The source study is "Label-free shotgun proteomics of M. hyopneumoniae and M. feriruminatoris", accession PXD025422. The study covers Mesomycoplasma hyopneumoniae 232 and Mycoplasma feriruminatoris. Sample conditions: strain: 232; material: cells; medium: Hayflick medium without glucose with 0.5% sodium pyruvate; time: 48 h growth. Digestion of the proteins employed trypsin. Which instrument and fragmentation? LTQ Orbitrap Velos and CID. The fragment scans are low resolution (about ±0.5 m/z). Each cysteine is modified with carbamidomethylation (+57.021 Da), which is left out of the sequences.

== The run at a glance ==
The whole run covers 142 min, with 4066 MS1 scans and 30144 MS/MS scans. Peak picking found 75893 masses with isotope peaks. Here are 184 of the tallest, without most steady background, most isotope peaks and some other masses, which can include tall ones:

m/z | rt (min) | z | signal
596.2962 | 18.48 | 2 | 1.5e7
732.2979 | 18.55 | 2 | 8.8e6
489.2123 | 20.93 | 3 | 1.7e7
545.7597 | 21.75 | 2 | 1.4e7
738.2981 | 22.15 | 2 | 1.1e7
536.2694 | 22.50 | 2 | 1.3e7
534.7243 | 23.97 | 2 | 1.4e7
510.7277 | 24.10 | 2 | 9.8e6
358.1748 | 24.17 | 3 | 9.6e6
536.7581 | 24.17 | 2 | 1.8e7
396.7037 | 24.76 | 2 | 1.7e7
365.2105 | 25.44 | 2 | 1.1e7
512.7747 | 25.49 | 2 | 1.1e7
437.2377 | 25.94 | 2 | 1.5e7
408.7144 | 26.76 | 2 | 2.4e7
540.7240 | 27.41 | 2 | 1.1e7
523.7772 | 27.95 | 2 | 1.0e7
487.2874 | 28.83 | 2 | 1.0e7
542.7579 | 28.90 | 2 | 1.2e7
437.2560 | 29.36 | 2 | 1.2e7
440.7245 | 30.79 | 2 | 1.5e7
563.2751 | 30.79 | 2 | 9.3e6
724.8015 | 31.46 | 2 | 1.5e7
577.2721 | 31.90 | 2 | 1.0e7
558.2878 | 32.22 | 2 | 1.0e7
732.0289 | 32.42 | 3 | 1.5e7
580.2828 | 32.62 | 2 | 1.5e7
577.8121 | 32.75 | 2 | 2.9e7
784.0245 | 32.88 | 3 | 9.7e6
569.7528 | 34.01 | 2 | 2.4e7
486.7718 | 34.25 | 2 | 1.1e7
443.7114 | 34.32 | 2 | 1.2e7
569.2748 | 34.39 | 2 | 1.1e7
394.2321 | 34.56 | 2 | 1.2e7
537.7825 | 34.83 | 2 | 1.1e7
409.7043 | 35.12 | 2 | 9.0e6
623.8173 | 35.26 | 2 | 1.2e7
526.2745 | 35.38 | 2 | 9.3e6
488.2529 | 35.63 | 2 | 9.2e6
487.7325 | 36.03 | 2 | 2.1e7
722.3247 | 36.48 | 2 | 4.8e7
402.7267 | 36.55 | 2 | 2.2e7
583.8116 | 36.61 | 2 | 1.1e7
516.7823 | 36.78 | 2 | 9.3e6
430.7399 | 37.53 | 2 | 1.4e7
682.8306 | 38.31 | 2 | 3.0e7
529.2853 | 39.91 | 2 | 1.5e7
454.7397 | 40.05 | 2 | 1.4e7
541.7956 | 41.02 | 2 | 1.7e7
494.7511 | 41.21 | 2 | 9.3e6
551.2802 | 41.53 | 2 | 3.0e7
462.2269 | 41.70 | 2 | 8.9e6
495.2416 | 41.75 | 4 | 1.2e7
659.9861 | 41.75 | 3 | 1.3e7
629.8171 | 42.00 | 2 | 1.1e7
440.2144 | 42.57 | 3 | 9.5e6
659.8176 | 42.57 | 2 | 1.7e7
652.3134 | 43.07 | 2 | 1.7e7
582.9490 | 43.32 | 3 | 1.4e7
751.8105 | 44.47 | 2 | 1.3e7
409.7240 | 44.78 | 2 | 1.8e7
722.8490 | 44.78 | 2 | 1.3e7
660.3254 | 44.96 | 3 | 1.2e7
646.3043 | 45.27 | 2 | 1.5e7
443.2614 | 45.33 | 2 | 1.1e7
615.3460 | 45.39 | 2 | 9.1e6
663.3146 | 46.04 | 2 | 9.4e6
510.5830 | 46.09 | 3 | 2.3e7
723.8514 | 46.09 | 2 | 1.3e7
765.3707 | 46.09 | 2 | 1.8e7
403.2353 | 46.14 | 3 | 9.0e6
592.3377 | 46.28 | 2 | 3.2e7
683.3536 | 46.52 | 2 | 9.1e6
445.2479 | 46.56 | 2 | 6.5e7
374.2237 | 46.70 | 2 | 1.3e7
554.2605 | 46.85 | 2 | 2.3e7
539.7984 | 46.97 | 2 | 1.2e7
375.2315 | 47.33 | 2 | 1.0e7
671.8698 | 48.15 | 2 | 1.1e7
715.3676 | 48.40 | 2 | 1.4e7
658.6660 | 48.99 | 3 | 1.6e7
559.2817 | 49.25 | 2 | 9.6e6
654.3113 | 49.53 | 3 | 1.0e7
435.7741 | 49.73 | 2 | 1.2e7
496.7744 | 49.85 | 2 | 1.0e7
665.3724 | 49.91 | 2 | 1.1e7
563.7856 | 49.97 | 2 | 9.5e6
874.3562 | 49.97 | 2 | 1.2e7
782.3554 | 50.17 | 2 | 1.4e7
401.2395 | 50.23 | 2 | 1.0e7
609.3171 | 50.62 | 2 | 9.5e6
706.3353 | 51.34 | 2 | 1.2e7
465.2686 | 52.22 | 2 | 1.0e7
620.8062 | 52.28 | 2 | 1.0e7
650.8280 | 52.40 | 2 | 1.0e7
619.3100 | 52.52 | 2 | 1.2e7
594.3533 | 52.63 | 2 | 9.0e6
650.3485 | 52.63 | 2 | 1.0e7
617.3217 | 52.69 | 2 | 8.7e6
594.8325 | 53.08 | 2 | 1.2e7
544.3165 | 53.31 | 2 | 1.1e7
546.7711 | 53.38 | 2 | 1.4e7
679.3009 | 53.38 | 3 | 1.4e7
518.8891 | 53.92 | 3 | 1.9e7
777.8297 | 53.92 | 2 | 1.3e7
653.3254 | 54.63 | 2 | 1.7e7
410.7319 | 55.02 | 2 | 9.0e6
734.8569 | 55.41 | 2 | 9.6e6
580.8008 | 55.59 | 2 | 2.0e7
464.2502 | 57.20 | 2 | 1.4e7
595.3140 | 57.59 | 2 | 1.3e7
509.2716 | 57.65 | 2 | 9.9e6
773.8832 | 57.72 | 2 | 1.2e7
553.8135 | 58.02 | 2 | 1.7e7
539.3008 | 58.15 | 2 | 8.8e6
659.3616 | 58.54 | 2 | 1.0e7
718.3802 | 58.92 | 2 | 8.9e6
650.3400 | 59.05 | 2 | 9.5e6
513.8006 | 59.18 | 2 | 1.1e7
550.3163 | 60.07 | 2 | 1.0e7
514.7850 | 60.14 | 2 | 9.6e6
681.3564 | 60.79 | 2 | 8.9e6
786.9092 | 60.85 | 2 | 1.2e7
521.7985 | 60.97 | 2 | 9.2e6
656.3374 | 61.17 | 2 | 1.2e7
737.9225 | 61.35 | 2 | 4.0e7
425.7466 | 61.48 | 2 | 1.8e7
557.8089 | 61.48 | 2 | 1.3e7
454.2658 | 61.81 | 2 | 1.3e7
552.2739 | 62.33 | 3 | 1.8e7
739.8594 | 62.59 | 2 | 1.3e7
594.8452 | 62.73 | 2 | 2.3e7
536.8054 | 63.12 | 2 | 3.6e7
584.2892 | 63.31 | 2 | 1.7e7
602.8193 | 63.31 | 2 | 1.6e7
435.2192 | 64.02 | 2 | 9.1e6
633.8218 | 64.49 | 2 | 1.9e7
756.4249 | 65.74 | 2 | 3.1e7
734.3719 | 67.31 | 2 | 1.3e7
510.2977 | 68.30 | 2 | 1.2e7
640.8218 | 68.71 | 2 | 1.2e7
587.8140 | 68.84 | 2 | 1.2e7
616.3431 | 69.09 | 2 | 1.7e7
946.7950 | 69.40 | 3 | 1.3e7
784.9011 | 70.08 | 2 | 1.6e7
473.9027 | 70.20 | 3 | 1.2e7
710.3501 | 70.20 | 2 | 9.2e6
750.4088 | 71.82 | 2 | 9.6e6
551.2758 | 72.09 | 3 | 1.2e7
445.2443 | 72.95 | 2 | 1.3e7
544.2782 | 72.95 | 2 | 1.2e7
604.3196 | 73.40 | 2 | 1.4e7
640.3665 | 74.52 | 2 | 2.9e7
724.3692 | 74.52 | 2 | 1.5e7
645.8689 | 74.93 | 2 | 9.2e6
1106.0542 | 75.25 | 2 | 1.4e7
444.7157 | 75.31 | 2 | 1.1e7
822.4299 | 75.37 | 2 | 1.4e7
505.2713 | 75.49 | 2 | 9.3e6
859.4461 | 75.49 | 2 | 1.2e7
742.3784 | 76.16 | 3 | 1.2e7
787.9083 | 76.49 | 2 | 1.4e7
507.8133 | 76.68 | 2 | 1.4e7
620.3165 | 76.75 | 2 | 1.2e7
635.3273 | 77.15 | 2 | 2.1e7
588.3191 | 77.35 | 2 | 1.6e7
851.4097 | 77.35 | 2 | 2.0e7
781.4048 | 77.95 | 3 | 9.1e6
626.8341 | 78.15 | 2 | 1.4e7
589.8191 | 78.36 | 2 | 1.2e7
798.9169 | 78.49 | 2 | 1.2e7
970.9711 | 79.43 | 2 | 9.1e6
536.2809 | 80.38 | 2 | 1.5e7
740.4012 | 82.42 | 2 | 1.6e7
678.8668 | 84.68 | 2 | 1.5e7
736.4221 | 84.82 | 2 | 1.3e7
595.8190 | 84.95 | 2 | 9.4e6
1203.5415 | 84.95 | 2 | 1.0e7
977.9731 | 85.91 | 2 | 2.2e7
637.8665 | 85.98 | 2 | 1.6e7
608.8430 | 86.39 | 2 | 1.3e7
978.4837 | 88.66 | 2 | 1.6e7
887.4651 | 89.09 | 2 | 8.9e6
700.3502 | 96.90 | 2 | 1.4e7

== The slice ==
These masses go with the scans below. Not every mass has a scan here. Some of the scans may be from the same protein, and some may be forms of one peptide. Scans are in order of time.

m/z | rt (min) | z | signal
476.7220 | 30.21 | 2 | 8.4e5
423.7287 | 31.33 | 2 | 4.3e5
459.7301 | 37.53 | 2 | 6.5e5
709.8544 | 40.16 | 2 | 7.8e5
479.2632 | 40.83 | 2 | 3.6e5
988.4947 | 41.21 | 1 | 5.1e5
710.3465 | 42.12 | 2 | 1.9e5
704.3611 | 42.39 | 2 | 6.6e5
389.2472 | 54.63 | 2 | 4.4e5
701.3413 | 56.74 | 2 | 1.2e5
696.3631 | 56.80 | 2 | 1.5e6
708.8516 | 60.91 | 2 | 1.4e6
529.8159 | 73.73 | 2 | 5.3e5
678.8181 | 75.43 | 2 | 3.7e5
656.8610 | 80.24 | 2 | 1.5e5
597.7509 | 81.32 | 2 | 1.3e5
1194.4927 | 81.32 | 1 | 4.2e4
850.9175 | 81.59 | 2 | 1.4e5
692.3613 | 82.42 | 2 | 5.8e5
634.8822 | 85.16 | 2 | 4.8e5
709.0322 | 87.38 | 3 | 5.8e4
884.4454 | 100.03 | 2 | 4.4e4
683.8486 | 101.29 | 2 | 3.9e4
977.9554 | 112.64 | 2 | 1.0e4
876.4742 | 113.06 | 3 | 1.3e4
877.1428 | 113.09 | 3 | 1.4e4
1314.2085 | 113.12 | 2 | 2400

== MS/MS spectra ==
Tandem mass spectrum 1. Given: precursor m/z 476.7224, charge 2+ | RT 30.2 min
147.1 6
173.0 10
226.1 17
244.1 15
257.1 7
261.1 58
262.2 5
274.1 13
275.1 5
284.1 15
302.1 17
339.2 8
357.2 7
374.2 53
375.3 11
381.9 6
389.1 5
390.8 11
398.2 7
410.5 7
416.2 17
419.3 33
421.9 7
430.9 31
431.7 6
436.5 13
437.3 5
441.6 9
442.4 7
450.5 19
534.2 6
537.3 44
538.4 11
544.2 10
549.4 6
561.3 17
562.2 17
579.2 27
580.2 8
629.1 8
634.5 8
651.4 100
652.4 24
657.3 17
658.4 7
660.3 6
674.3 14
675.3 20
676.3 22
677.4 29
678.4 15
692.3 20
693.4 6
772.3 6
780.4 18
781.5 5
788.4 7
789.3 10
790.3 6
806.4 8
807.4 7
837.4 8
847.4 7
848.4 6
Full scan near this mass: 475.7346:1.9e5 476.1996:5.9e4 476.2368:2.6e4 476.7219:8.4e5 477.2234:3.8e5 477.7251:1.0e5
Matched peaks: y(1) = 147.1 | y(2) = 261.1 | y(3) = 374.2 | y(4) = 537.3 | y(5) = 651.4 | y(6) = 780.4 | y(6) 2+ = 390.8 | y(7) = 837.4 | y(7) 2+ = 419.3 | b(2) = 173.0 | b(3) = 302.1 | b(4) = 416.2 | b(5) = 579.2 | b(6) = 692.3 | b(7) = 806.4 | y(2)-NH3 = 244.1 | y(3)-NH3 = 357.2 | b(3)-H2O = 284.1 | b(4)-H2O = 398.2 | b(5)-H2O = 561.3 | b(5)-NH3 = 562.2 | b(6)-H2O = 674.3 | b(6)-NH3 = 675.3 | b(7)-H2O = 788.4 | b(7)-NH3 = 789.3 | a(3) = 274.1 | y(3) M+1 = 375.3 | y(4) M+1 = 538.4 | b(5) M+1 = 580.2 | y(5) M+1 = 652.4 | b(6) M+1 = 693.4 | y(6) M+1 = 781.5 | b(7)-NH3 M+1 = 790.3
Candidates:
1) DGENYINK [0.99]
Protein: DNA-directed RNA polymerase subunit beta' (rpoC, Q5ZZS2, Mesomycoplasma hyopneumoniae)

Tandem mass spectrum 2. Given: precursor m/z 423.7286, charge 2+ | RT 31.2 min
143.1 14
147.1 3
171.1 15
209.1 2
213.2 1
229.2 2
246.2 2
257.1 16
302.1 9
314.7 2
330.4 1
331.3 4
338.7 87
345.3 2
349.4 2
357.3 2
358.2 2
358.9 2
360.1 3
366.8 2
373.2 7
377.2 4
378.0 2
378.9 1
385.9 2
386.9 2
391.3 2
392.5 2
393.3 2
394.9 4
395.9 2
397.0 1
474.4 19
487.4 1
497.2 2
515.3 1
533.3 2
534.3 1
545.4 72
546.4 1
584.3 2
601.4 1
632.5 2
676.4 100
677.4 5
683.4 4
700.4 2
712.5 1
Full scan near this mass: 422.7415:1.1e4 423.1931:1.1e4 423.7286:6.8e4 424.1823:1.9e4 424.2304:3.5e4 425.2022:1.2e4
Matched peaks: y(1) = 147.1 | y(3) = 360.1 | y(4) = 474.4 | y(5) = 545.4 | y(6) = 676.4 | y(6) 2+ = 338.7 | b(2) = 171.1 | b(3) = 302.1 | b(4) = 373.2 | b(7) = 700.4 | b(7)-NH3 = 683.4 | a(2) = 143.1 | a(4) = 345.3 | y(5) M+1 = 546.4 | y(6) M+1 = 677.4
Candidates:
1) GLMANNVK [0.99]
Protein: DNA-directed RNA polymerase subunit beta' (rpoC, Q5ZZS2, Mesomycoplasma hyopneumoniae)

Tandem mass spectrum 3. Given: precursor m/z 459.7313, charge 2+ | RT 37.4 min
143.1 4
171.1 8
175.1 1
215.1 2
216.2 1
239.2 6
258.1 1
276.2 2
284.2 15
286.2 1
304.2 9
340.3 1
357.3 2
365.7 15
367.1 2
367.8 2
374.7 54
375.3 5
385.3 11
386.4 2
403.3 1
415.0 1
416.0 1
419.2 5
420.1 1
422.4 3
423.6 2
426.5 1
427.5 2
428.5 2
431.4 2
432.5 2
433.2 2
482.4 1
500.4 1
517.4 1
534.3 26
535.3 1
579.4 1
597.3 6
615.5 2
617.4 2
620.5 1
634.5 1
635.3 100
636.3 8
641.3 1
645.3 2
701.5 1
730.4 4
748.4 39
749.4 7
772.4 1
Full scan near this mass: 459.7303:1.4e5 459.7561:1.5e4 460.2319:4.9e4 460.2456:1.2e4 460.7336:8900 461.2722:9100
Matched peaks: y(2) = 304.2 | y(3) = 419.2 | y(4) = 534.3 | y(5) = 635.3 | y(6) = 748.4 | y(6) 2+ = 374.7 | b(2) = 171.1 | b(3) = 284.2 | b(4) = 385.3 | b(6) = 615.5 | y(6)-H2O = 730.4 | y(6)-H2O 2+ = 365.7 | y(7)-H2O 2+ = 422.4 | b(6)-H2O = 597.3 | a(2) = 143.1 | b(4) M+1 = 386.4 | y(3) M+1 = 420.1 | y(4) M+1 = 535.3 | y(5) M+1 = 636.3 | y(6) M+1 = 749.4
Candidates:
1) GLITDDER [0.99]
Protein: DNA-directed RNA polymerase subunit beta' (rpoC, Q5ZZS2, Mesomycoplasma hyopneumoniae)

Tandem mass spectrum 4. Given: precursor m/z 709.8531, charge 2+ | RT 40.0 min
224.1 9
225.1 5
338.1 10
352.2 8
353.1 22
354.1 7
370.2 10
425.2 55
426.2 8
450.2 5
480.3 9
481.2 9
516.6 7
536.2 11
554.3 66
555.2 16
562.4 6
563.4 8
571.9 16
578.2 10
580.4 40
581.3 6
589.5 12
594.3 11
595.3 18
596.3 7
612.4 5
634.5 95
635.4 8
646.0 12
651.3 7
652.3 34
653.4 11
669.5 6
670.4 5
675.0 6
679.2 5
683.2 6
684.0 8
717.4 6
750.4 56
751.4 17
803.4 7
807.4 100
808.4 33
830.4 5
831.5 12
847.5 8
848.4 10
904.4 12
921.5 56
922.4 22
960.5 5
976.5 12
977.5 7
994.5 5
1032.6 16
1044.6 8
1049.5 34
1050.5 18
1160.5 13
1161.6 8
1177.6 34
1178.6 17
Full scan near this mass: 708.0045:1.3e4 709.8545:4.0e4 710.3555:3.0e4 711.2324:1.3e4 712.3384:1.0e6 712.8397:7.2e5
Matched peaks: y(2) = 338.1 | y(3) = 425.2 | y(4) = 554.3 | y(6) = 750.4 | y(7) = 807.4 | y(8) = 921.5 | y(9) = 1049.5 | y(10) = 1177.6 | y(10) 2+ = 589.5 | y(11) 2+ = 646.0 | b(3) = 370.2 | b(5) = 612.4 | b(6) = 669.5 | b(9) = 994.5 | y(4)-H2O = 536.2 | y(8)-NH3 = 904.4 | y(10)-NH3 = 1160.5 | y(10)-H2O 2+ = 580.4 | b(2)-H2O = 224.1 | b(3)-H2O = 352.2 | b(3)-NH3 = 353.1 | b(4)-H2O = 480.3 | b(5)-H2O = 594.3 | b(5)-NH3 = 595.3 | b(6)-H2O = 651.3 | b(6)-NH3 = 652.3 | b(8)-H2O = 847.5 | b(8)-NH3 = 848.4 | b(9)-H2O = 976.5 | b(3)-NH3 M+1 = 354.1 | y(3) M+1 = 426.2 | y(4) M+1 = 555.2 | b(5)-NH3 M+1 = 596.3 | y(6) M+1 = 751.4 | y(7) M+1 = 808.4 | y(8) M+1 = 922.4 | y(9) M+1 = 1050.5 | y(10)-NH3 M+1 = 1161.6 | y(10) M+1 = 1178.6
Candidates:
1) QLQQNGPVESYR [0.99]
Protein: DNA-directed RNA polymerase subunit beta' (rpoC, Q5ZZS2, Mesomycoplasma hyopneumoniae)

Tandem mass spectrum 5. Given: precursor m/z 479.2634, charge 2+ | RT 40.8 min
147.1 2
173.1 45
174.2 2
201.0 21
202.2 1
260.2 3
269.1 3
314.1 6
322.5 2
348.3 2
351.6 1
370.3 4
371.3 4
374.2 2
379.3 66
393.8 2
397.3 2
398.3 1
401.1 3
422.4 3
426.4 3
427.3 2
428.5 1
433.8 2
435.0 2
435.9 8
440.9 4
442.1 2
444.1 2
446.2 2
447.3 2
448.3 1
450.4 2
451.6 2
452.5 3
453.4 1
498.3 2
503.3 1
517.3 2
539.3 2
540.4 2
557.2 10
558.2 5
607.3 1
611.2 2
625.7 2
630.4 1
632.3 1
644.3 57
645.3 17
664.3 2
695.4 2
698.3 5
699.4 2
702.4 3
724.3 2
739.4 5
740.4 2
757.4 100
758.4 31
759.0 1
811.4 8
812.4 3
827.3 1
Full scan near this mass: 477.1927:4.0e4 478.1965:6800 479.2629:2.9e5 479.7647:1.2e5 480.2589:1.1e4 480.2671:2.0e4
Matched peaks: y(2) = 260.2 | y(3) = 397.3 | y(4) = 557.2 | y(5) = 644.3 | y(6) = 757.4 | y(7) 2+ = 435.9 | b(2) = 201.0 | b(3) = 314.1 | b(4) = 401.1 | b(6) = 698.3 | b(7) = 811.4 | y(4)-H2O = 539.3 | y(6)-H2O = 739.4 | a(2) = 173.1 | y(3)-H2O or y(6) 2+ = 379.3 | y(4) M+1 = 558.2 | y(5) M+1 = 645.3 | b(6) M+1 = 699.4 | y(6)-H2O M+1 = 740.4 | y(6) M+1 = 758.4 | b(7) M+1 = 812.4
Candidates:
1) SILSCHIK [0.99]
Protein: DNA-directed RNA polymerase subunit beta' (rpoC, Q5ZZS2, Mesomycoplasma hyopneumoniae)

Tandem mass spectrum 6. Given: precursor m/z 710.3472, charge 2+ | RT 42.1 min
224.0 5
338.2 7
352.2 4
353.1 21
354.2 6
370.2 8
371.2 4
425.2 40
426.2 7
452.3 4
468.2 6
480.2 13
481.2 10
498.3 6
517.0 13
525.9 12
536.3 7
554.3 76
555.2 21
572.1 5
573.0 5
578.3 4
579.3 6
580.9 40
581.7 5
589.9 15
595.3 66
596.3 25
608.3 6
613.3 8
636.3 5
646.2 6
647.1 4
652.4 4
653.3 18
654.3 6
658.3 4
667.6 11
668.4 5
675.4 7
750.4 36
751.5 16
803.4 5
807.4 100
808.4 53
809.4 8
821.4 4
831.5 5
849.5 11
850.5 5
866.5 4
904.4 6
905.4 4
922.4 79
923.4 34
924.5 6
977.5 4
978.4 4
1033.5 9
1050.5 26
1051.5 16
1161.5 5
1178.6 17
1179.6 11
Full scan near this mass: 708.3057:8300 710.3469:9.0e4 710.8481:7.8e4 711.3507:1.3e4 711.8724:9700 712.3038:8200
Against scan 4, this peptide measures about 0.99 Da heavier. Recurring here: scan 4's b(3), y(2), y(3), y(4), y(6), y(7) and y(10) 2+.
Matched peaks: y(2) = 338.2 | y(3) = 425.2 | y(4) = 554.3 | y(5) = 653.3 | y(6) = 750.4 | y(7) = 807.4 | y(8) = 922.4 | y(9) = 1050.5 | y(9) 2+ = 525.9 | y(10) = 1178.6 | y(10) 2+ = 589.9 | b(3) = 370.2 | b(4) = 498.3 | b(5) = 613.3 | b(8) = 866.5 | y(4)-H2O = 536.3 | y(5)-NH3 = 636.3 | y(8)-H2O = 904.4 | y(9)-NH3 = 1033.5 | y(9)-H2O 2+ = 517.0 | y(10)-NH3 = 1161.5 | y(10)-H2O 2+ = 580.9 | b(2)-H2O = 224.0 | b(3)-H2O = 352.2 | b(3)-NH3 = 353.1 | b(4)-H2O = 480.2 | b(5)-H2O = 595.3 | b(6)-H2O = 652.4 | b(8)-NH3 = 849.5 | b(9)-H2O = 977.5 | b(3)-NH3 M+1 = 354.2 | y(3) M+1 = 426.2 | y(4) M+1 = 555.2 | y(5) M+1 = 654.3 | y(6) M+1 = 751.5 | y(7) M+1 = 808.4 | b(8)-NH3 M+1 = 850.5 | y(8) M+1 = 923.4 | y(9) M+1 = 1051.5 | y(10) M+1 = 1179.6
Candidates:
1) QLQQN(deam)GPVESYR [0.99]
Protein: DNA-directed RNA polymerase subunit beta' (rpoC, Q5ZZS2, Mesomycoplasma hyopneumoniae)

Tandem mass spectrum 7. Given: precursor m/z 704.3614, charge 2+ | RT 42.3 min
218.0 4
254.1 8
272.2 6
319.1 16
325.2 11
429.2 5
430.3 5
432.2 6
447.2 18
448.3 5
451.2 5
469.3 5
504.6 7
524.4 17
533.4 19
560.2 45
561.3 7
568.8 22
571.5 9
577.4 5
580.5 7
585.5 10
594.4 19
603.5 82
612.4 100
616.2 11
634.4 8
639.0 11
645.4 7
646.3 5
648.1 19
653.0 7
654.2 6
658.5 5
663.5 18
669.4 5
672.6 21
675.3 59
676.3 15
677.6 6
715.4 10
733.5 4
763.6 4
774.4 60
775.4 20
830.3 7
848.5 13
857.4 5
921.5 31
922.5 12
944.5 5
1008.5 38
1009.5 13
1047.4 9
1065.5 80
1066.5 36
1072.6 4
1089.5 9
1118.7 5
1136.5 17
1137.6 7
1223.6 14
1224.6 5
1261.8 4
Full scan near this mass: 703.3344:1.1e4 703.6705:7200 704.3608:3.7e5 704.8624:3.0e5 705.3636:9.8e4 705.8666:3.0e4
Matched peaks: y(2) = 218.0 | y(3) = 319.1 | y(4) = 447.2 | y(5) = 560.2 | y(6) = 675.3 | y(7) = 774.4 | y(8) = 921.5 | y(9) = 1008.5 | y(10) = 1065.5 | y(10) 2+ = 533.4 | y(11) = 1136.5 | y(11) 2+ = 568.8 | y(12) = 1223.6 | y(12) 2+ = 612.4 | y(13) 2+ = 648.1 | b(3) = 272.2 | b(7) = 634.4 | b(8) = 733.5 | b(9) = 848.5 | b(11) = 1089.5 | y(4)-H2O = 429.2 | y(10)-H2O = 1047.4 | y(10)-H2O 2+ = 524.4 | y(11)-H2O = 1118.7 | y(12)-H2O 2+ = 603.5 | y(13)-H2O 2+ = 639.0 | b(3)-H2O = 254.1 | b(4)-H2O = 325.2 | b(6)-H2O = 469.3 | b(7)-H2O = 616.2 | b(8)-H2O = 715.4 | b(9)-H2O = 830.3 | b(11)-NH3 = 1072.6 | y(4) M+1 = 448.3 | y(5) M+1 = 561.3 | y(6) M+1 = 676.3 | y(7) M+1 = 775.4 | y(8) M+1 = 922.5 | y(9) M+1 = 1009.5 | y(10) M+1 = 1066.5 | y(11) M+1 = 1137.6 | y(12) M+1 = 1224.6
Candidates:
1) LASAGSM(ox)VDLQTAK [0.99]
Protein: DNA-directed RNA polymerase subunit beta' (rpoC, Q5ZZS2, Mesomycoplasma hyopneumoniae)

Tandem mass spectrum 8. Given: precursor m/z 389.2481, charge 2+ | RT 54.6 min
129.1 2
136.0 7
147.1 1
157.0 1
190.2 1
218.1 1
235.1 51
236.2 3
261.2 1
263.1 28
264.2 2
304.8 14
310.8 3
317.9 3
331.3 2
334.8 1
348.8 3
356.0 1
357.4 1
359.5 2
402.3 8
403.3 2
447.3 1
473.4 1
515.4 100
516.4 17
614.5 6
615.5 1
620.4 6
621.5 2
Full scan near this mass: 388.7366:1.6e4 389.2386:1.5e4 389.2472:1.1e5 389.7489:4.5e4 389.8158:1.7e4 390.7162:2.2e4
Matched peaks: y(2) = 218.1 | y(3) = 331.3 | y(4) = 402.3 | y(5) = 515.4 | y(6) = 614.5 | b(2) = 263.1 | b(4) = 447.3 | a(2) = 235.1 | y(4) M+1 = 403.3 | y(5) M+1 = 516.4 | y(6) M+1 = 615.5
Candidates:
1) YVLAIAK [0.99]
Protein: DNA-directed RNA polymerase subunit beta' (rpoC, Q5ZZS2, Mesomycoplasma hyopneumoniae)

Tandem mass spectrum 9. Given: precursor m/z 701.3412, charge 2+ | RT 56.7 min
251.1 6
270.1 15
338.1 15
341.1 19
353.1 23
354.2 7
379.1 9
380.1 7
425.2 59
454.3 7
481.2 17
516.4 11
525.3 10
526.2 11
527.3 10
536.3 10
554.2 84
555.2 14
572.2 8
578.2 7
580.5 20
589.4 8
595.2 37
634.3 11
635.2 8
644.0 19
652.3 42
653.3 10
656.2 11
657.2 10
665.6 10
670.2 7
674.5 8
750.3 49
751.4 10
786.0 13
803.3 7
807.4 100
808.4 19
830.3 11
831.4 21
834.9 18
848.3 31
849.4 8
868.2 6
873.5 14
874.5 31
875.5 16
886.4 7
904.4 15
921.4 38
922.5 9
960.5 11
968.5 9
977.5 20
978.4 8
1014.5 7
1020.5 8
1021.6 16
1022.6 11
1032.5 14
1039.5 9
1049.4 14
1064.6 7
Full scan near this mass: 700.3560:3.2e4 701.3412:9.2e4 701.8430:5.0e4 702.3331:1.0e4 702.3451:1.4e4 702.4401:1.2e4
Against scan 4, the neutral mass is about 17.02 Da lighter. Recurring here: scan 4's y(2), y(3), y(4), y(6), y(7), y(8), y(9) and y(10) 2+. Moved by the same mass: scan 4's b(3) to 353.1, b(5) to 595.2, b(6) to 652.3, b(9) to 977.5.
Matched peaks: y(2) = 338.1 | y(3) = 425.2 | y(4) = 554.2 | y(5) = 653.3 | y(6) = 750.3 | y(7) = 807.4 | y(8) = 921.4 | y(9) = 1049.4 | y(9) 2+ = 525.3 | y(10) 2+ = 589.4 | b(3) = 353.1 | b(4) = 481.2 | b(5) = 595.2 | b(6) = 652.3 | b(8) = 848.3 | b(9) = 977.5 | b(10) = 1064.6 | b(5)-NH3 = 578.2 | b(6)-H2O = 634.3 | b(8)-H2O = 830.3 | b(8)-NH3 = 831.4 | b(9)-NH3 = 960.5 | b(3) M+1 = 354.2 | y(4) M+1 = 555.2 | y(6) M+1 = 751.4 | y(7) M+1 = 808.4 | b(8) M+1 = 849.4 | y(8) M+1 = 922.5 | b(9) M+1 = 978.4
Candidates:
1) (pyro)-QLQQNGPVESYR [0.99]
Protein: DNA-directed RNA polymerase subunit beta' (rpoC, Q5ZZS2, Mesomycoplasma hyopneumoniae)

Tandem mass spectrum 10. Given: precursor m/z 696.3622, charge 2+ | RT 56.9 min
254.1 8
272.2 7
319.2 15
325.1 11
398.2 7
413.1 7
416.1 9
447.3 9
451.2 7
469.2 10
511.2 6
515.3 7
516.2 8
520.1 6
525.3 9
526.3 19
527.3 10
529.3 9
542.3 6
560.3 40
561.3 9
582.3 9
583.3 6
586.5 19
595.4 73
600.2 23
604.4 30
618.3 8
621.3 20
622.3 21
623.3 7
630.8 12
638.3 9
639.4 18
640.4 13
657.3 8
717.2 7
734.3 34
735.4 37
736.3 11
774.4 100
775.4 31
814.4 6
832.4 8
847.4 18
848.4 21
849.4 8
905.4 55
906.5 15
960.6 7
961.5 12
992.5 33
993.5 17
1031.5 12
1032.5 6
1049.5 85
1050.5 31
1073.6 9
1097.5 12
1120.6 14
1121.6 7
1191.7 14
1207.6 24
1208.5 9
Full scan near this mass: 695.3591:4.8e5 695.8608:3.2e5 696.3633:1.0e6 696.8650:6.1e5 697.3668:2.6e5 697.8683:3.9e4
Against scan 7, the neutral mass is about 16.00 Da lighter. Recurring here: that scan's b(3), y(3), y(4), y(5) and y(7). Moved by the same mass: scan 7's b(7) to 618.3, b(8) to 717.2, b(9) to 832.4, b(11) to 1073.6, y(8) to 905.4.
Matched peaks: y(3) = 319.2 | y(4) = 447.3 | y(5) = 560.3 | y(7) = 774.4 | y(8) = 905.4 | y(9) = 992.5 | y(10) = 1049.5 | y(10) 2+ = 525.3 | y(11) = 1120.6 | y(12) = 1207.6 | y(12) 2+ = 604.4 | b(3) = 272.2 | b(7) = 618.3 | b(8) = 717.2 | b(9) = 832.4 | b(11) = 1073.6 | y(5)-H2O = 542.3 | y(6)-H2O = 657.3 | y(10)-H2O = 1031.5 | y(12)-H2O 2+ = 595.4 | b(3)-H2O = 254.1 | b(4)-H2O = 325.1 | b(6)-H2O = 469.2 | b(7)-H2O = 600.2 | b(9)-H2O = 814.4 | y(5) M+1 = 561.3 | y(7) M+1 = 775.4 | y(8) M+1 = 906.5 | y(9) M+1 = 993.5 | y(10) M+1 = 1050.5 | y(11) M+1 = 1121.6 | y(12) M+1 = 1208.5
Candidates:
1) LASAGSMVDLQTAK [0.99]
Protein: DNA-directed RNA polymerase subunit beta' (rpoC, Q5ZZS2, Mesomycoplasma hyopneumoniae)

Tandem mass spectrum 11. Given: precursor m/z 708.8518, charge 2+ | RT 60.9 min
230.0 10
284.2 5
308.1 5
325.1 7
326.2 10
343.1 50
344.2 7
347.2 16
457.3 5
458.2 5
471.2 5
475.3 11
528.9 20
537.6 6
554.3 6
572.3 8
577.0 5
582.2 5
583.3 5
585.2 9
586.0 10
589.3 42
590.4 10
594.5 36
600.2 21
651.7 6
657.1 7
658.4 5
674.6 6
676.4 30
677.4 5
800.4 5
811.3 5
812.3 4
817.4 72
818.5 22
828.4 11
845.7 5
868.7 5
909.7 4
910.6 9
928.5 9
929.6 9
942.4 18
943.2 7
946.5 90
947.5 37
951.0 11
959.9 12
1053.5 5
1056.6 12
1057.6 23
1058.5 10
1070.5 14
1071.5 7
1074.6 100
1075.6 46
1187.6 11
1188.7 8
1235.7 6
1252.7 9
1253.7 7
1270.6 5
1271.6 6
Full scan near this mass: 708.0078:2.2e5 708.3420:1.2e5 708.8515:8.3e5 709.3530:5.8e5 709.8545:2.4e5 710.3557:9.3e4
Matched peaks: y(3) = 347.2 | y(4) = 475.3 | y(5) = 589.3 | y(7) = 817.4 | y(8) = 946.5 | y(9) = 1074.6 | y(10) = 1187.6 | y(10) 2+ = 594.5 | b(2) = 230.0 | b(3) = 343.1 | b(4) = 471.2 | b(5) = 600.2 | b(7) = 828.4 | b(8) = 942.4 | b(9) = 1070.5 | b(11) = 1270.6 | y(4)-H2O = 457.3 | y(4)-NH3 = 458.2 | y(8)-H2O = 928.5 | y(9)-H2O 2+ = 528.9 | b(3)-H2O = 325.1 | b(3)-NH3 = 326.2 | b(5)-H2O = 582.2 | b(5)-NH3 = 583.3 | b(7)-NH3 = 811.3 | b(9)-NH3 = 1053.5 | a(5) or y(5)-NH3 = 572.3 | y(5) M+1 = 590.4 | y(7) M+1 = 818.5 | b(8) M+1 = 943.2 | y(8) M+1 = 947.5 | b(9) M+1 = 1071.5 | y(9) M+1 = 1075.6 | y(10) M+1 = 1188.7
Candidates:
1) NDIQEDLNQSIK [0.99]
Protein: DNA-directed RNA polymerase subunit beta' (rpoC, Q5ZZS2, Mesomycoplasma hyopneumoniae)

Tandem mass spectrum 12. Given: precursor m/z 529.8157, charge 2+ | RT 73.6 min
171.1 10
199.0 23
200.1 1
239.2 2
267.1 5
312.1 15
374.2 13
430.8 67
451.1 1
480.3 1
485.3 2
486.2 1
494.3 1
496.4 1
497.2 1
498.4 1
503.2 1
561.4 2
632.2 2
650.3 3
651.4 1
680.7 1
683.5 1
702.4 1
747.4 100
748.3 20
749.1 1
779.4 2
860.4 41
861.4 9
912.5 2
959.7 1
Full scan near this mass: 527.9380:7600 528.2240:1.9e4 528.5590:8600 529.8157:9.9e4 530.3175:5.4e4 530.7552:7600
Matched peaks: y(3) = 374.2 | y(5) = 650.3 | y(6) = 747.4 | y(7) = 860.4 | y(7) 2+ = 430.8 | b(2) = 199.0 | b(3) = 312.1 | b(8) = 912.5 | a(2) = 171.1 | y(5) M+1 = 651.4 | y(6) M+1 = 748.3 | y(7) M+1 = 861.4
Candidates:
1) VVLPFEQVK [0.99]
Protein: DNA-directed RNA polymerase subunit beta' (rpoC, Q5ZZS2, Mesomycoplasma hyopneumoniae)

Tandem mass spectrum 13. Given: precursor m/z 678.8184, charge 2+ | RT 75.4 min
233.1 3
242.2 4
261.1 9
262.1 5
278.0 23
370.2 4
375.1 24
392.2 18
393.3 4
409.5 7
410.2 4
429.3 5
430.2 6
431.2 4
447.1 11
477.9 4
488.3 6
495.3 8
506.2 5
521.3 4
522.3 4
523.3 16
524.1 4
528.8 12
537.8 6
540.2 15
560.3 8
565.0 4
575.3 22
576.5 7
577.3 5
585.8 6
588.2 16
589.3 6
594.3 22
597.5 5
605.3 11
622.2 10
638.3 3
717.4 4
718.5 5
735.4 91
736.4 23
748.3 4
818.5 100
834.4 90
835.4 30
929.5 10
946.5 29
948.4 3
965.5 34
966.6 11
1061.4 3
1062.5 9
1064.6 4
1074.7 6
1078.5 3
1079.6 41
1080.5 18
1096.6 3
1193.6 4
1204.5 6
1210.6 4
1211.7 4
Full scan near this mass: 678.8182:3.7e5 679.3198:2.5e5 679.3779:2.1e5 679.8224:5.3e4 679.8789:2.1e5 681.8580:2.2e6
Matched peaks: y(4) = 488.3 | y(5) = 575.3 | y(6) = 735.4 | y(7) = 834.4 | y(8) = 965.5 | y(9) = 1079.6 | y(9) 2+ = 540.2 | y(10) = 1193.6 | b(2) = 278.0 | b(3) = 392.2 | b(4) = 523.3 | b(5) = 622.2 | b(10) = 1210.6 | y(6)-H2O = 717.4 | y(8)-NH3 = 948.4 | y(9)-H2O = 1061.4 | y(9)-NH3 = 1062.5 | y(10)-H2O 2+ = 588.2 | b(2)-NH3 = 261.1 | b(4)-NH3 = 506.2 | b(5)-NH3 = 605.3 | b(9)-NH3 = 1078.5 | a(4) = 495.3 | b(3)-NH3 or y(3) = 375.1 | b(3) M+1 = 393.3 | b(4) M+1 = 524.1 | y(5) M+1 = 576.5 | y(6) M+1 = 736.4 | y(7) M+1 = 835.4 | y(8) M+1 = 966.6 | y(9) M+1 = 1080.5
Candidates:
1) YNNMVCSILDK [0.99]
Protein: DNA-directed RNA polymerase subunit beta' (rpoC, Q5ZZS2, Mesomycoplasma hyopneumoniae)

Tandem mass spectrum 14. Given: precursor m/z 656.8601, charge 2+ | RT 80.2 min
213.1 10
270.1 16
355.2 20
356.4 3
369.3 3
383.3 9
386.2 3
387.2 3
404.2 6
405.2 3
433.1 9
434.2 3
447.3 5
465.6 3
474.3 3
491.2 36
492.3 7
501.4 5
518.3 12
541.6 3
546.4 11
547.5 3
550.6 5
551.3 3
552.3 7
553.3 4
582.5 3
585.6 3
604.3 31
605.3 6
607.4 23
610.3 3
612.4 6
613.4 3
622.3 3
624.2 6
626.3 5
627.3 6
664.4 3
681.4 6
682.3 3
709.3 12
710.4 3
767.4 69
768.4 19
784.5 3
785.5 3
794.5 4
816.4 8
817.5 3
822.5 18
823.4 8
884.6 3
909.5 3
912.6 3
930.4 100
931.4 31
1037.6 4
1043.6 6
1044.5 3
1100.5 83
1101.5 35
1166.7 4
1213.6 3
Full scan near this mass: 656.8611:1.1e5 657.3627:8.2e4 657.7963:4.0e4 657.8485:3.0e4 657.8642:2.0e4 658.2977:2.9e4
Matched peaks: y(3) = 404.2 | y(4) = 491.2 | y(5) = 604.3 | y(6) = 767.4 | y(7) = 930.4 | y(8) = 1043.6 | y(9) = 1100.5 | y(10) = 1213.6 | y(10) 2+ = 607.4 | b(2) = 213.1 | b(3) = 270.1 | b(4) = 383.3 | b(5) = 546.4 | b(6) = 709.3 | b(7) = 822.5 | b(8) = 909.5 | b(9) = 1037.6 | b(10) = 1166.7 | y(3)-H2O = 386.2 | a(4) = 355.2 | a(5) = 518.3 | a(6) = 681.4 | a(7) = 794.5 | y(4) M+1 = 492.3 | b(5) M+1 = 547.5 | y(5) M+1 = 605.3 | b(6) M+1 = 710.4 | y(6) M+1 = 768.4 | b(7) M+1 = 823.4 | y(7) M+1 = 931.4 | y(8) M+1 = 1044.5 | y(9) M+1 = 1101.5
Candidates:
1) VLGLYYLSQEK [0.99]
Protein: DNA-directed RNA polymerase subunit beta' (rpoC, Q5ZZS2, Mesomycoplasma hyopneumoniae)

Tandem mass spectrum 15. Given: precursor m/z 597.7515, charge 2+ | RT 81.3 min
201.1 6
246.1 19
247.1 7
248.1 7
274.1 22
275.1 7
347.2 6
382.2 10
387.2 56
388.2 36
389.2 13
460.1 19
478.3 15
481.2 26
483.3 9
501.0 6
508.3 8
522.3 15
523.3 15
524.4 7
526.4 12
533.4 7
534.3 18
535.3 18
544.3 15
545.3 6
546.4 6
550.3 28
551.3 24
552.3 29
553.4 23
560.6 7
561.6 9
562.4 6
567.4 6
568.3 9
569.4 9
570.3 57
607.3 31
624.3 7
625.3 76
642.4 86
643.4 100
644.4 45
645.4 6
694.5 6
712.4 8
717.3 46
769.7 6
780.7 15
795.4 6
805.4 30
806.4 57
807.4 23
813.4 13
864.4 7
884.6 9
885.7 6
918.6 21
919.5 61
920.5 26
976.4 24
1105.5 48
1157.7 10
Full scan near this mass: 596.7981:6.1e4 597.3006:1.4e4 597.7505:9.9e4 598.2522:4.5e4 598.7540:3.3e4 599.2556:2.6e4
Matched peaks: y(3) = 382.2 | y(4) = 483.3 | y(5) = 570.3 | y(6) = 717.3 | y(7) = 864.4 | b(5) = 478.3 | b(6) = 625.3 | b(7) = 712.4 | b(8) = 813.4 | b(9) = 976.4 | b(10) = 1105.5 | y(2)-H2O = 201.1 | y(5)-H2O = 552.3 | b(5)-H2O = 460.1 | b(6)-H2O = 607.3 | b(8)-H2O = 795.4
Candidates:
1) GEGSFFSTYEA [0.99]
Protein: DNA-directed RNA polymerase subunit beta' (rpoC, Q5ZZS2, Mesomycoplasma hyopneumoniae)

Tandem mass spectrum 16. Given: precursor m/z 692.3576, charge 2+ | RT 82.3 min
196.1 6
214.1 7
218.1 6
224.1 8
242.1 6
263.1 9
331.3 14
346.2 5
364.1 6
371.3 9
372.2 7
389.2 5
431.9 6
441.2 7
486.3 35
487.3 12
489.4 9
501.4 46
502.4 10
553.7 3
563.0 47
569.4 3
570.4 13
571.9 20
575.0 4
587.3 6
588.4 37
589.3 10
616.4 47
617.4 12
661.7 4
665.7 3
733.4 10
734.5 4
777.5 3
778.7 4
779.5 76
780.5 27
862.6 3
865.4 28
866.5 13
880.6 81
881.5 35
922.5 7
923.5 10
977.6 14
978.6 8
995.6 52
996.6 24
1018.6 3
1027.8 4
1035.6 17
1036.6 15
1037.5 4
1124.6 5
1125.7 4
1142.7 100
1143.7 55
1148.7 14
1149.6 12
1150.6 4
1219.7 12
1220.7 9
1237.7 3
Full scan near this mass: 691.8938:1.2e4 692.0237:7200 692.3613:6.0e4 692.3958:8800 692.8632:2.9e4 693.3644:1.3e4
Matched peaks: y(2) = 218.1 | y(3) = 331.3 | y(5) = 501.4 | y(6) = 616.4 | y(7) = 779.5 | y(8) = 880.6 | y(9) = 995.6 | y(10) = 1142.7 | y(10) 2+ = 571.9 | b(2) = 242.1 | b(3) = 389.2 | y(8)-H2O = 862.6 | y(8)-H2O 2+ = 431.9 | y(9)-H2O = 977.6 | y(9)-H2O 2+ = 489.4 | y(10)-H2O = 1124.6 | y(10)-H2O 2+ = 563.0 | b(2)-H2O = 224.1 | b(3)-H2O = 371.3 | b(4)-H2O = 486.3 | b(5)-H2O = 587.3 | b(5)-NH3 = 588.4 | b(7)-H2O = 865.4 | b(8)-H2O = 922.5 | b(8)-NH3 = 923.5 | b(9)-H2O = 1035.6 | b(10)-H2O = 1148.7 | b(11)-H2O = 1219.7 | y(5) M+1 = 502.4 | b(5)-NH3 M+1 = 589.3 | y(6) M+1 = 617.4 | y(7) M+1 = 780.5 | y(8) M+1 = 881.5 | y(9) M+1 = 996.6 | y(10) M+1 = 1143.7
Candidates:
1) QIFDTYDGLLAK [0.90]
Protein: DNA-directed RNA polymerase subunit beta' (rpoC, Q5ZZS2, Mesomycoplasma hyopneumoniae)

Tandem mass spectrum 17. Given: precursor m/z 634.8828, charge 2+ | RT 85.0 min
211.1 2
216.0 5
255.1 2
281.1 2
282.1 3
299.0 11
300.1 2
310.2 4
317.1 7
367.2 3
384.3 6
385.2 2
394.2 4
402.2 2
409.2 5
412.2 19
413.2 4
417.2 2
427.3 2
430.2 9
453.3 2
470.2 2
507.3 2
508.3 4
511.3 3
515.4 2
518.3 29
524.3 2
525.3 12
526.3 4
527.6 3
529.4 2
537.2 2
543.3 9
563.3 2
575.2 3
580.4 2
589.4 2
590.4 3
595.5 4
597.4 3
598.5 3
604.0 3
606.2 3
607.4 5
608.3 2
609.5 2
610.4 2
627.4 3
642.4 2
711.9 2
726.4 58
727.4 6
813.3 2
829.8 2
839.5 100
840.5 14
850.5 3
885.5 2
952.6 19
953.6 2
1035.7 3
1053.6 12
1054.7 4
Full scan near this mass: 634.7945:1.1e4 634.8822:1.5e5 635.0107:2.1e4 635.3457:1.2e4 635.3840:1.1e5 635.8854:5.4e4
Matched peaks: y(3) = 417.2 | y(5) = 627.4 | y(6) = 726.4 | y(7) = 839.5 | y(8) = 952.6 | y(9) = 1053.6 | b(2) = 216.0 | b(3) = 317.1 | b(4) = 430.2 | b(5) = 543.3 | b(6) = 642.4 | y(5)-NH3 = 610.4 | y(9)-H2O = 1035.7 | y(9)-H2O 2+ = 518.3 | b(3)-H2O = 299.0 | b(4)-H2O = 412.2 | b(5)-H2O = 525.3 | a(4) = 402.2 | y(6) M+1 = 727.4 | y(7) M+1 = 840.5 | y(8) M+1 = 953.6 | y(9) M+1 = 1054.7
Candidates:
1) TNTIIVPLLER [0.99]
Protein: DNA-directed RNA polymerase subunit beta' (rpoC, Q5ZZS2, Mesomycoplasma hyopneumoniae)

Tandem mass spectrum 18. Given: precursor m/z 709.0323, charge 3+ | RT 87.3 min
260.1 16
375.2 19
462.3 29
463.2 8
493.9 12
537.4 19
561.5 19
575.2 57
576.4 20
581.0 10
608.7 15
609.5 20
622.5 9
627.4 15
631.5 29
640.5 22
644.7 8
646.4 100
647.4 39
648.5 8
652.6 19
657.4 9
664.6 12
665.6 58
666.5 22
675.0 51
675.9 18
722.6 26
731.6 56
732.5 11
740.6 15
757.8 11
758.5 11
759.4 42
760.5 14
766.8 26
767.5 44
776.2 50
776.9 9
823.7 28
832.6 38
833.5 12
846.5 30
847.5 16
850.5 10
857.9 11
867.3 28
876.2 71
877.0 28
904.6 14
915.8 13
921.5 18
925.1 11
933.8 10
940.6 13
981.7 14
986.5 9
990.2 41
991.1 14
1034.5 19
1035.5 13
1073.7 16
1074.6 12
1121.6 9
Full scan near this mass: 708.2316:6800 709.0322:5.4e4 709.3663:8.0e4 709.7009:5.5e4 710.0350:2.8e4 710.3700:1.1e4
Matched peaks: y(2) = 260.1 | y(3) = 375.2 | y(4) = 462.3 | y(5) = 575.2 | y(6) = 646.4 | y(7) = 759.4 | y(8) = 846.5 | b(8) = 921.5 | b(9) = 1034.5 | b(10) = 1121.6 | b(10) 2+ = 561.5 | b(12) 2+ = 640.5 | b(14) 2+ = 740.6 | b(15) 2+ = 776.2 | b(16) 2+ = 832.6 | b(17) 2+ = 876.2 | b(18) 2+ = 933.8 | b(19) 2+ = 990.2 | b(11)-H2O 2+ = 581.0 | b(13)-H2O 2+ = 675.0 | b(14)-H2O 2+ = 731.6 | b(15)-H2O 2+ = 766.8 | y(4) M+1 = 463.2 | y(5) M+1 = 576.4 | y(6) M+1 = 647.4 | y(7) M+1 = 760.5 | y(8) M+1 = 847.5 | b(9) M+1 = 1035.5
Candidates:
1) DLGFHYSTLSGTSIAISDIK [0.99]
Protein: DNA-directed RNA polymerase subunit beta' (rpoC, Q5ZZS2, Mesomycoplasma hyopneumoniae)

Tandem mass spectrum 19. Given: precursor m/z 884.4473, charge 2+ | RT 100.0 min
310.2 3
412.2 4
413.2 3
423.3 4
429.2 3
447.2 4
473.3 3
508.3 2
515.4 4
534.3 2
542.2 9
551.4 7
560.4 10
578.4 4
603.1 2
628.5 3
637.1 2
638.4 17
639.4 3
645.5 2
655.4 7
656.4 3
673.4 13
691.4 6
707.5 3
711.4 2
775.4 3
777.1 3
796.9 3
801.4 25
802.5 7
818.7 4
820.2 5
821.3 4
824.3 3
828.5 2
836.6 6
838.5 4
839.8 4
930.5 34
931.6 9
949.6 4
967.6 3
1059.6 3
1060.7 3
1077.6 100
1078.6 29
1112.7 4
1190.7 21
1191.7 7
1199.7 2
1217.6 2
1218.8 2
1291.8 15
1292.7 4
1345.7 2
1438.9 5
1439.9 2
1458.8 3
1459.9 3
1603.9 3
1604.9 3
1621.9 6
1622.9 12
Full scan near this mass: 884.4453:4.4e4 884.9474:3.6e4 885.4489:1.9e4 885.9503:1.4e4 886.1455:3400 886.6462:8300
Matched peaks: y(2) = 310.2 | y(3) = 423.3 | y(4) = 551.4 | y(5) = 638.4 | y(6) = 801.4 | y(7) = 930.5 | y(8) = 1077.6 | y(9) = 1190.7 | y(10) = 1291.8 | y(11) = 1438.9 | b(5) = 578.4 | b(6) = 691.4 | b(7) = 838.5 | b(8) = 967.6 | b(10) = 1217.6 | b(11) = 1345.7 | b(12) = 1458.8 | b(13) = 1621.9 | y(4)-NH3 = 534.3 | y(8)-H2O = 1059.6 | b(5)-H2O = 560.4 | b(6)-H2O = 673.4 | b(8)-H2O = 949.6 | b(9)-H2O = 1112.7 | b(10)-H2O = 1199.7 | b(13)-H2O = 1603.9 | y(5) M+1 = 639.4 | y(6) M+1 = 802.5 | y(7) M+1 = 931.6 | y(8) M+1 = 1078.6 | y(9) M+1 = 1191.7 | y(10) M+1 = 1292.7 | y(11) M+1 = 1439.9 | b(12) M+1 = 1459.9
Candidates:
1) LSEFTIFEYSQLYK [0.99]
Protein: DNA-directed RNA polymerase subunit beta' (rpoC, Q5ZZS2, Mesomycoplasma hyopneumoniae)

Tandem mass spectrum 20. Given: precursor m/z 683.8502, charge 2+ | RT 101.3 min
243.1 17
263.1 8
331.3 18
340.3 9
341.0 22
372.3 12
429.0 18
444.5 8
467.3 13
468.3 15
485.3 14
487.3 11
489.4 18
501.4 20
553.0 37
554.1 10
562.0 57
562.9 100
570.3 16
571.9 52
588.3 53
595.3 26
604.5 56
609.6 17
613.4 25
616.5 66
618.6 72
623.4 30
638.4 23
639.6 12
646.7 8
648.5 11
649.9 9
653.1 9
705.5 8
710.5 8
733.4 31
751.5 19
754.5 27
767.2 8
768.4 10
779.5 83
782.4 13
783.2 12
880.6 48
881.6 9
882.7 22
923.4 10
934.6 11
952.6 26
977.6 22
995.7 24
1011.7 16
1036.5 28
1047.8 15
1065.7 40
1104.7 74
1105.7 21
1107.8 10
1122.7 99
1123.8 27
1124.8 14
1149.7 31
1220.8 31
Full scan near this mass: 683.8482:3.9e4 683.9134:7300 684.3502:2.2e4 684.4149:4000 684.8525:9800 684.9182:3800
Against scan 16, this peptide measures about 17.01 Da lighter. Shared peaks include scan 16's y(3), y(5), y(6), y(7), y(8), y(9) and y(10) 2+. Moved by the same mass: that scan's b(3) to 372.3.
Matched peaks: y(3) = 331.3 | y(4) = 444.5 | y(5) = 501.4 | y(6) = 616.5 | y(7) = 779.5 | y(8) = 880.6 | y(9) = 995.7 | y(10) 2+ = 571.9 | b(3) = 372.3 | b(4) = 487.3 | b(5) = 588.3 | b(6) = 751.5 | b(8) = 923.4 | b(9) = 1036.5 | b(10) = 1149.7 | b(11) = 1220.8 | y(9)-H2O = 977.6 | b(5)-H2O = 570.3 | b(6)-H2O = 733.4 | y(8) M+1 = 881.6
Candidates:
1) (pyro)-QIFDTYDGLLAK [0.99]
Protein: DNA-directed RNA polymerase subunit beta' (rpoC, Q5ZZS2, Mesomycoplasma hyopneumoniae)

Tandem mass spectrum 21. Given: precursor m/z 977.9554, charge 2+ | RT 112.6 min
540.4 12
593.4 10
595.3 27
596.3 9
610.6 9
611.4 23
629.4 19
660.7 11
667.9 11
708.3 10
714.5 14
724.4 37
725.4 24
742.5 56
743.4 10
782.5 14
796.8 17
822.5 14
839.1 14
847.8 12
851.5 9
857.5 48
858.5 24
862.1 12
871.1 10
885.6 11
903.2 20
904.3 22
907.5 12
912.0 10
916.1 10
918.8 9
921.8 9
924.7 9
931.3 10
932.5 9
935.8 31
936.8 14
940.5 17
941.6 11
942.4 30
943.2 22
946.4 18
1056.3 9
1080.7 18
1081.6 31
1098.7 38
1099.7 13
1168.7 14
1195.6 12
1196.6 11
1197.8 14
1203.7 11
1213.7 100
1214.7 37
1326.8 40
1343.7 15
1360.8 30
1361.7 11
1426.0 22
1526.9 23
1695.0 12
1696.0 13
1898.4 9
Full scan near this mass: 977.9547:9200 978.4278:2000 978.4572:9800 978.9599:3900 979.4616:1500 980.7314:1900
Matched peaks: y(5) = 595.3 | y(6) = 742.5 | y(10) = 1213.7 | y(11) = 1326.8 | y(13) = 1526.9 | b(6) = 629.4 | b(12) = 1360.8 | b(15) = 1695.0 | y(9)-NH3 = 1081.6 | b(6)-H2O = 611.4 | b(10)-H2O = 1080.7 | a(7) = 714.5 | y(6)-H2O or b(7)-H2O = 724.4 | y(7) or b(8) = 857.5 | y(9) or b(10) = 1098.7 | y(10)-H2O or b(11)-H2O = 1195.6 | y(5) M+1 = 596.3 | y(6) M+1 = 743.4 | y(10) M+1 = 1214.7 | b(12) M+1 = 1361.7 | b(15) M+1 = 1696.0
Candidates:
1) EDIATVIDQLDFGNYQN [0.99]
Protein: DNA-directed RNA polymerase subunit beta' (rpoC, Q5ZZS2, Mesomycoplasma hyopneumoniae)

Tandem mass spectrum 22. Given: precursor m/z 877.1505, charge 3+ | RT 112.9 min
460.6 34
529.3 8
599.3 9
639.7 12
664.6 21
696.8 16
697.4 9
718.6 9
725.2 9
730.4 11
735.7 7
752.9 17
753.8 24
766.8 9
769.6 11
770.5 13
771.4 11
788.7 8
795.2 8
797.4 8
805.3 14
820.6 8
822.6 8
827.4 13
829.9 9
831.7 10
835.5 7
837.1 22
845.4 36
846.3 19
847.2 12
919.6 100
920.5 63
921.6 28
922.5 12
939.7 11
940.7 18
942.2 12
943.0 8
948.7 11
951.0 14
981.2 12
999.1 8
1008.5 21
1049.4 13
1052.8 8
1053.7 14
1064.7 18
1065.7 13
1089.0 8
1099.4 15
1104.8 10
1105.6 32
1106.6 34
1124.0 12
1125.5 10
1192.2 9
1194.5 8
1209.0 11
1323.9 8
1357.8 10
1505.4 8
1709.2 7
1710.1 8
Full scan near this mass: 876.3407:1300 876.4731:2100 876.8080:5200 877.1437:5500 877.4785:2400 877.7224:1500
Matched peaks: y(5) = 664.6 | y(7) = 822.6 | y(8) = 919.6 | y(8) 2+ = 460.6 | y(10) = 1105.6 | y(15) 2+ = 788.7 | y(16) 2+ = 845.4 | b(6) = 599.3 | b(8) = 769.6 | b(10) = 939.7 | b(11) = 1052.8 | b(18) = 1709.2 | y(14) 2+ or b(16)-H2O 2+ = 752.9 | y(8) M+1 = 920.5 | b(18) M+1 = 1710.1
Candidates:
1) LVSIGEAVGIIAAQSIGEPGTQLTM(ox)R selected as M+2 [0.60]
2) LVSIGEAVGIIAAQSIGEP(ox)GTQLTMR selected as M+2 [0.10]
3) LVSIGEAVGIIAAQSIGEPGTQ(deam)LTM(ox)R selected as M+1 [0.10]
4) LVSIGEAVGIIAAQ(deam)SIGEPGTQLTM(ox)R selected as M+1 [0.10]
Protein: DNA-directed RNA polymerase subunit beta' (rpoC, Q5ZZS2, Mesomycoplasma hyopneumoniae)

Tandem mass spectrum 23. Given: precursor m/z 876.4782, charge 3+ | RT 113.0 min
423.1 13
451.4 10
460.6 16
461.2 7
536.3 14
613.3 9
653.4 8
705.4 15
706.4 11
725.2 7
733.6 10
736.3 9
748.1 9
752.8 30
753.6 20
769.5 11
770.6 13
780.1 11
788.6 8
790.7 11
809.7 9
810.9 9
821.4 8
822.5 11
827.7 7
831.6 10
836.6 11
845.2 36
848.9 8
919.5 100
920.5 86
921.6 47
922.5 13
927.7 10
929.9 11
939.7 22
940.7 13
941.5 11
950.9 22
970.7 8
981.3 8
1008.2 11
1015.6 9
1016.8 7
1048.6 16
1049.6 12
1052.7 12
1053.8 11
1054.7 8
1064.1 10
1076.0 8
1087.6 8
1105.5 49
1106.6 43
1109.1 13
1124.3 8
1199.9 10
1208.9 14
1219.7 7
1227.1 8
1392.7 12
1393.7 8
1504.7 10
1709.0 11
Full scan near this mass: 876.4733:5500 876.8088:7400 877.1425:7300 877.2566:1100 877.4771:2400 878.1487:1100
Matched peaks: y(3) = 423.1 | y(4) = 536.3 | y(7) = 822.5 | y(8) = 919.5 | y(8) 2+ = 460.6 | y(9) = 1048.6 | y(10) = 1105.5 | y(14) = 1504.7 | y(14) 2+ = 752.8 | y(15) 2+ = 788.6 | y(16) 2+ = 845.2 | y(18) 2+ = 929.9 | b(8) = 769.5 | b(10) = 939.7 | b(11) = 1052.7 | b(15) 2+ = 705.4 | b(17) 2+ = 790.7 | b(18) = 1709.0 | b(25) 2+ = 1227.1 | y(10)-H2O = 1087.6 | y(19)-H2O 2+ = 970.7 | b(10) M+1 = 940.7 | y(9) M+1 = 1049.6 | y(10) M+1 = 1106.6
Candidates:
1) LVSIGEAVGIIAAQSIGEPGTQLTM(ox)R [0.90]
Protein: DNA-directed RNA polymerase subunit beta' (rpoC, Q5ZZS2, Mesomycoplasma hyopneumoniae)

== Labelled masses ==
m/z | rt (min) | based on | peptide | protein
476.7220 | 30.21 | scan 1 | DGENYINK | rpoC
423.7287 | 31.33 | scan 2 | GLMANNVK | rpoC
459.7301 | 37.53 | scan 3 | GLITDDER | rpoC
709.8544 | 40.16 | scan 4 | QLQQNGPVESYR | rpoC
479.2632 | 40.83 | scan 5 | SILSCHIK | rpoC
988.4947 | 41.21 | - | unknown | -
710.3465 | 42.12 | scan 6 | QLQQN(deam)GPVESYR | rpoC
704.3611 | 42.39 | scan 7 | LASAGSM(ox)VDLQTAK | rpoC
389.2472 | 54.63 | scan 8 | YVLAIAK | rpoC
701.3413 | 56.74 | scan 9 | (pyro)-QLQQNGPVESYR | rpoC
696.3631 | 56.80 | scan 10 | LASAGSMVDLQTAK | rpoC
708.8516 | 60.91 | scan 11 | NDIQEDLNQSIK | rpoC
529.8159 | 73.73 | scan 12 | VVLPFEQVK | rpoC
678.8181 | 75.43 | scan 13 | YNNMVCSILDK | rpoC
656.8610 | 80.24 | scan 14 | VLGLYYLSQEK | rpoC
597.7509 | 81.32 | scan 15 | GEGSFFSTYEA | rpoC
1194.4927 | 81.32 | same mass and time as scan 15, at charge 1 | GEGSFFSTYEA | rpoC
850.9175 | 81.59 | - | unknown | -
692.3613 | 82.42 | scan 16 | QIFDTYDGLLAK | rpoC
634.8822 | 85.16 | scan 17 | TNTIIVPLLER | rpoC
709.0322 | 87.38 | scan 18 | DLGFHYSTLSGTSIAISDIK | rpoC
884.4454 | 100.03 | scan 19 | LSEFTIFEYSQLYK | rpoC
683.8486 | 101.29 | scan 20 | (pyro)-QIFDTYDGLLAK | rpoC
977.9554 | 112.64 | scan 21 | EDIATVIDQLDFGNYQN | rpoC
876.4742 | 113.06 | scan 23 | LVSIGEAVGIIAAQSIGEPGTQLTM(ox)R | rpoC
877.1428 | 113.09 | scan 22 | LVSIGEAVGIIAAQSIGEPGTQLTM(ox)R selected as M+2 (modification uncertain) | rpoC
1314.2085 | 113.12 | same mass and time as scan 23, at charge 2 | LVSIGEAVGIIAAQSIGEPGTQLTM(ox)R | rpoC

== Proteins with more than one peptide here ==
- Scans 1, 2, 3, 4, 5, 6, 7, 8, 9, 10, 11, 12, 13, 14, 15, 16, 17, 18, 19, 20, 21, 22 and 23: 18 peptides of DNA-directed RNA polymerase subunit beta' (rpoC, Q5ZZS2, Mesomycoplasma hyopneumoniae). These scans cover residues 590-600, 605-615, 631-639, 721-749, 773-798, 816-826, 829-848, 859-866, 874-888, 894-905, 935-942, 1033-1043, 1061-1074, 1088-1095 and 1112-1137 of its 1412 residues.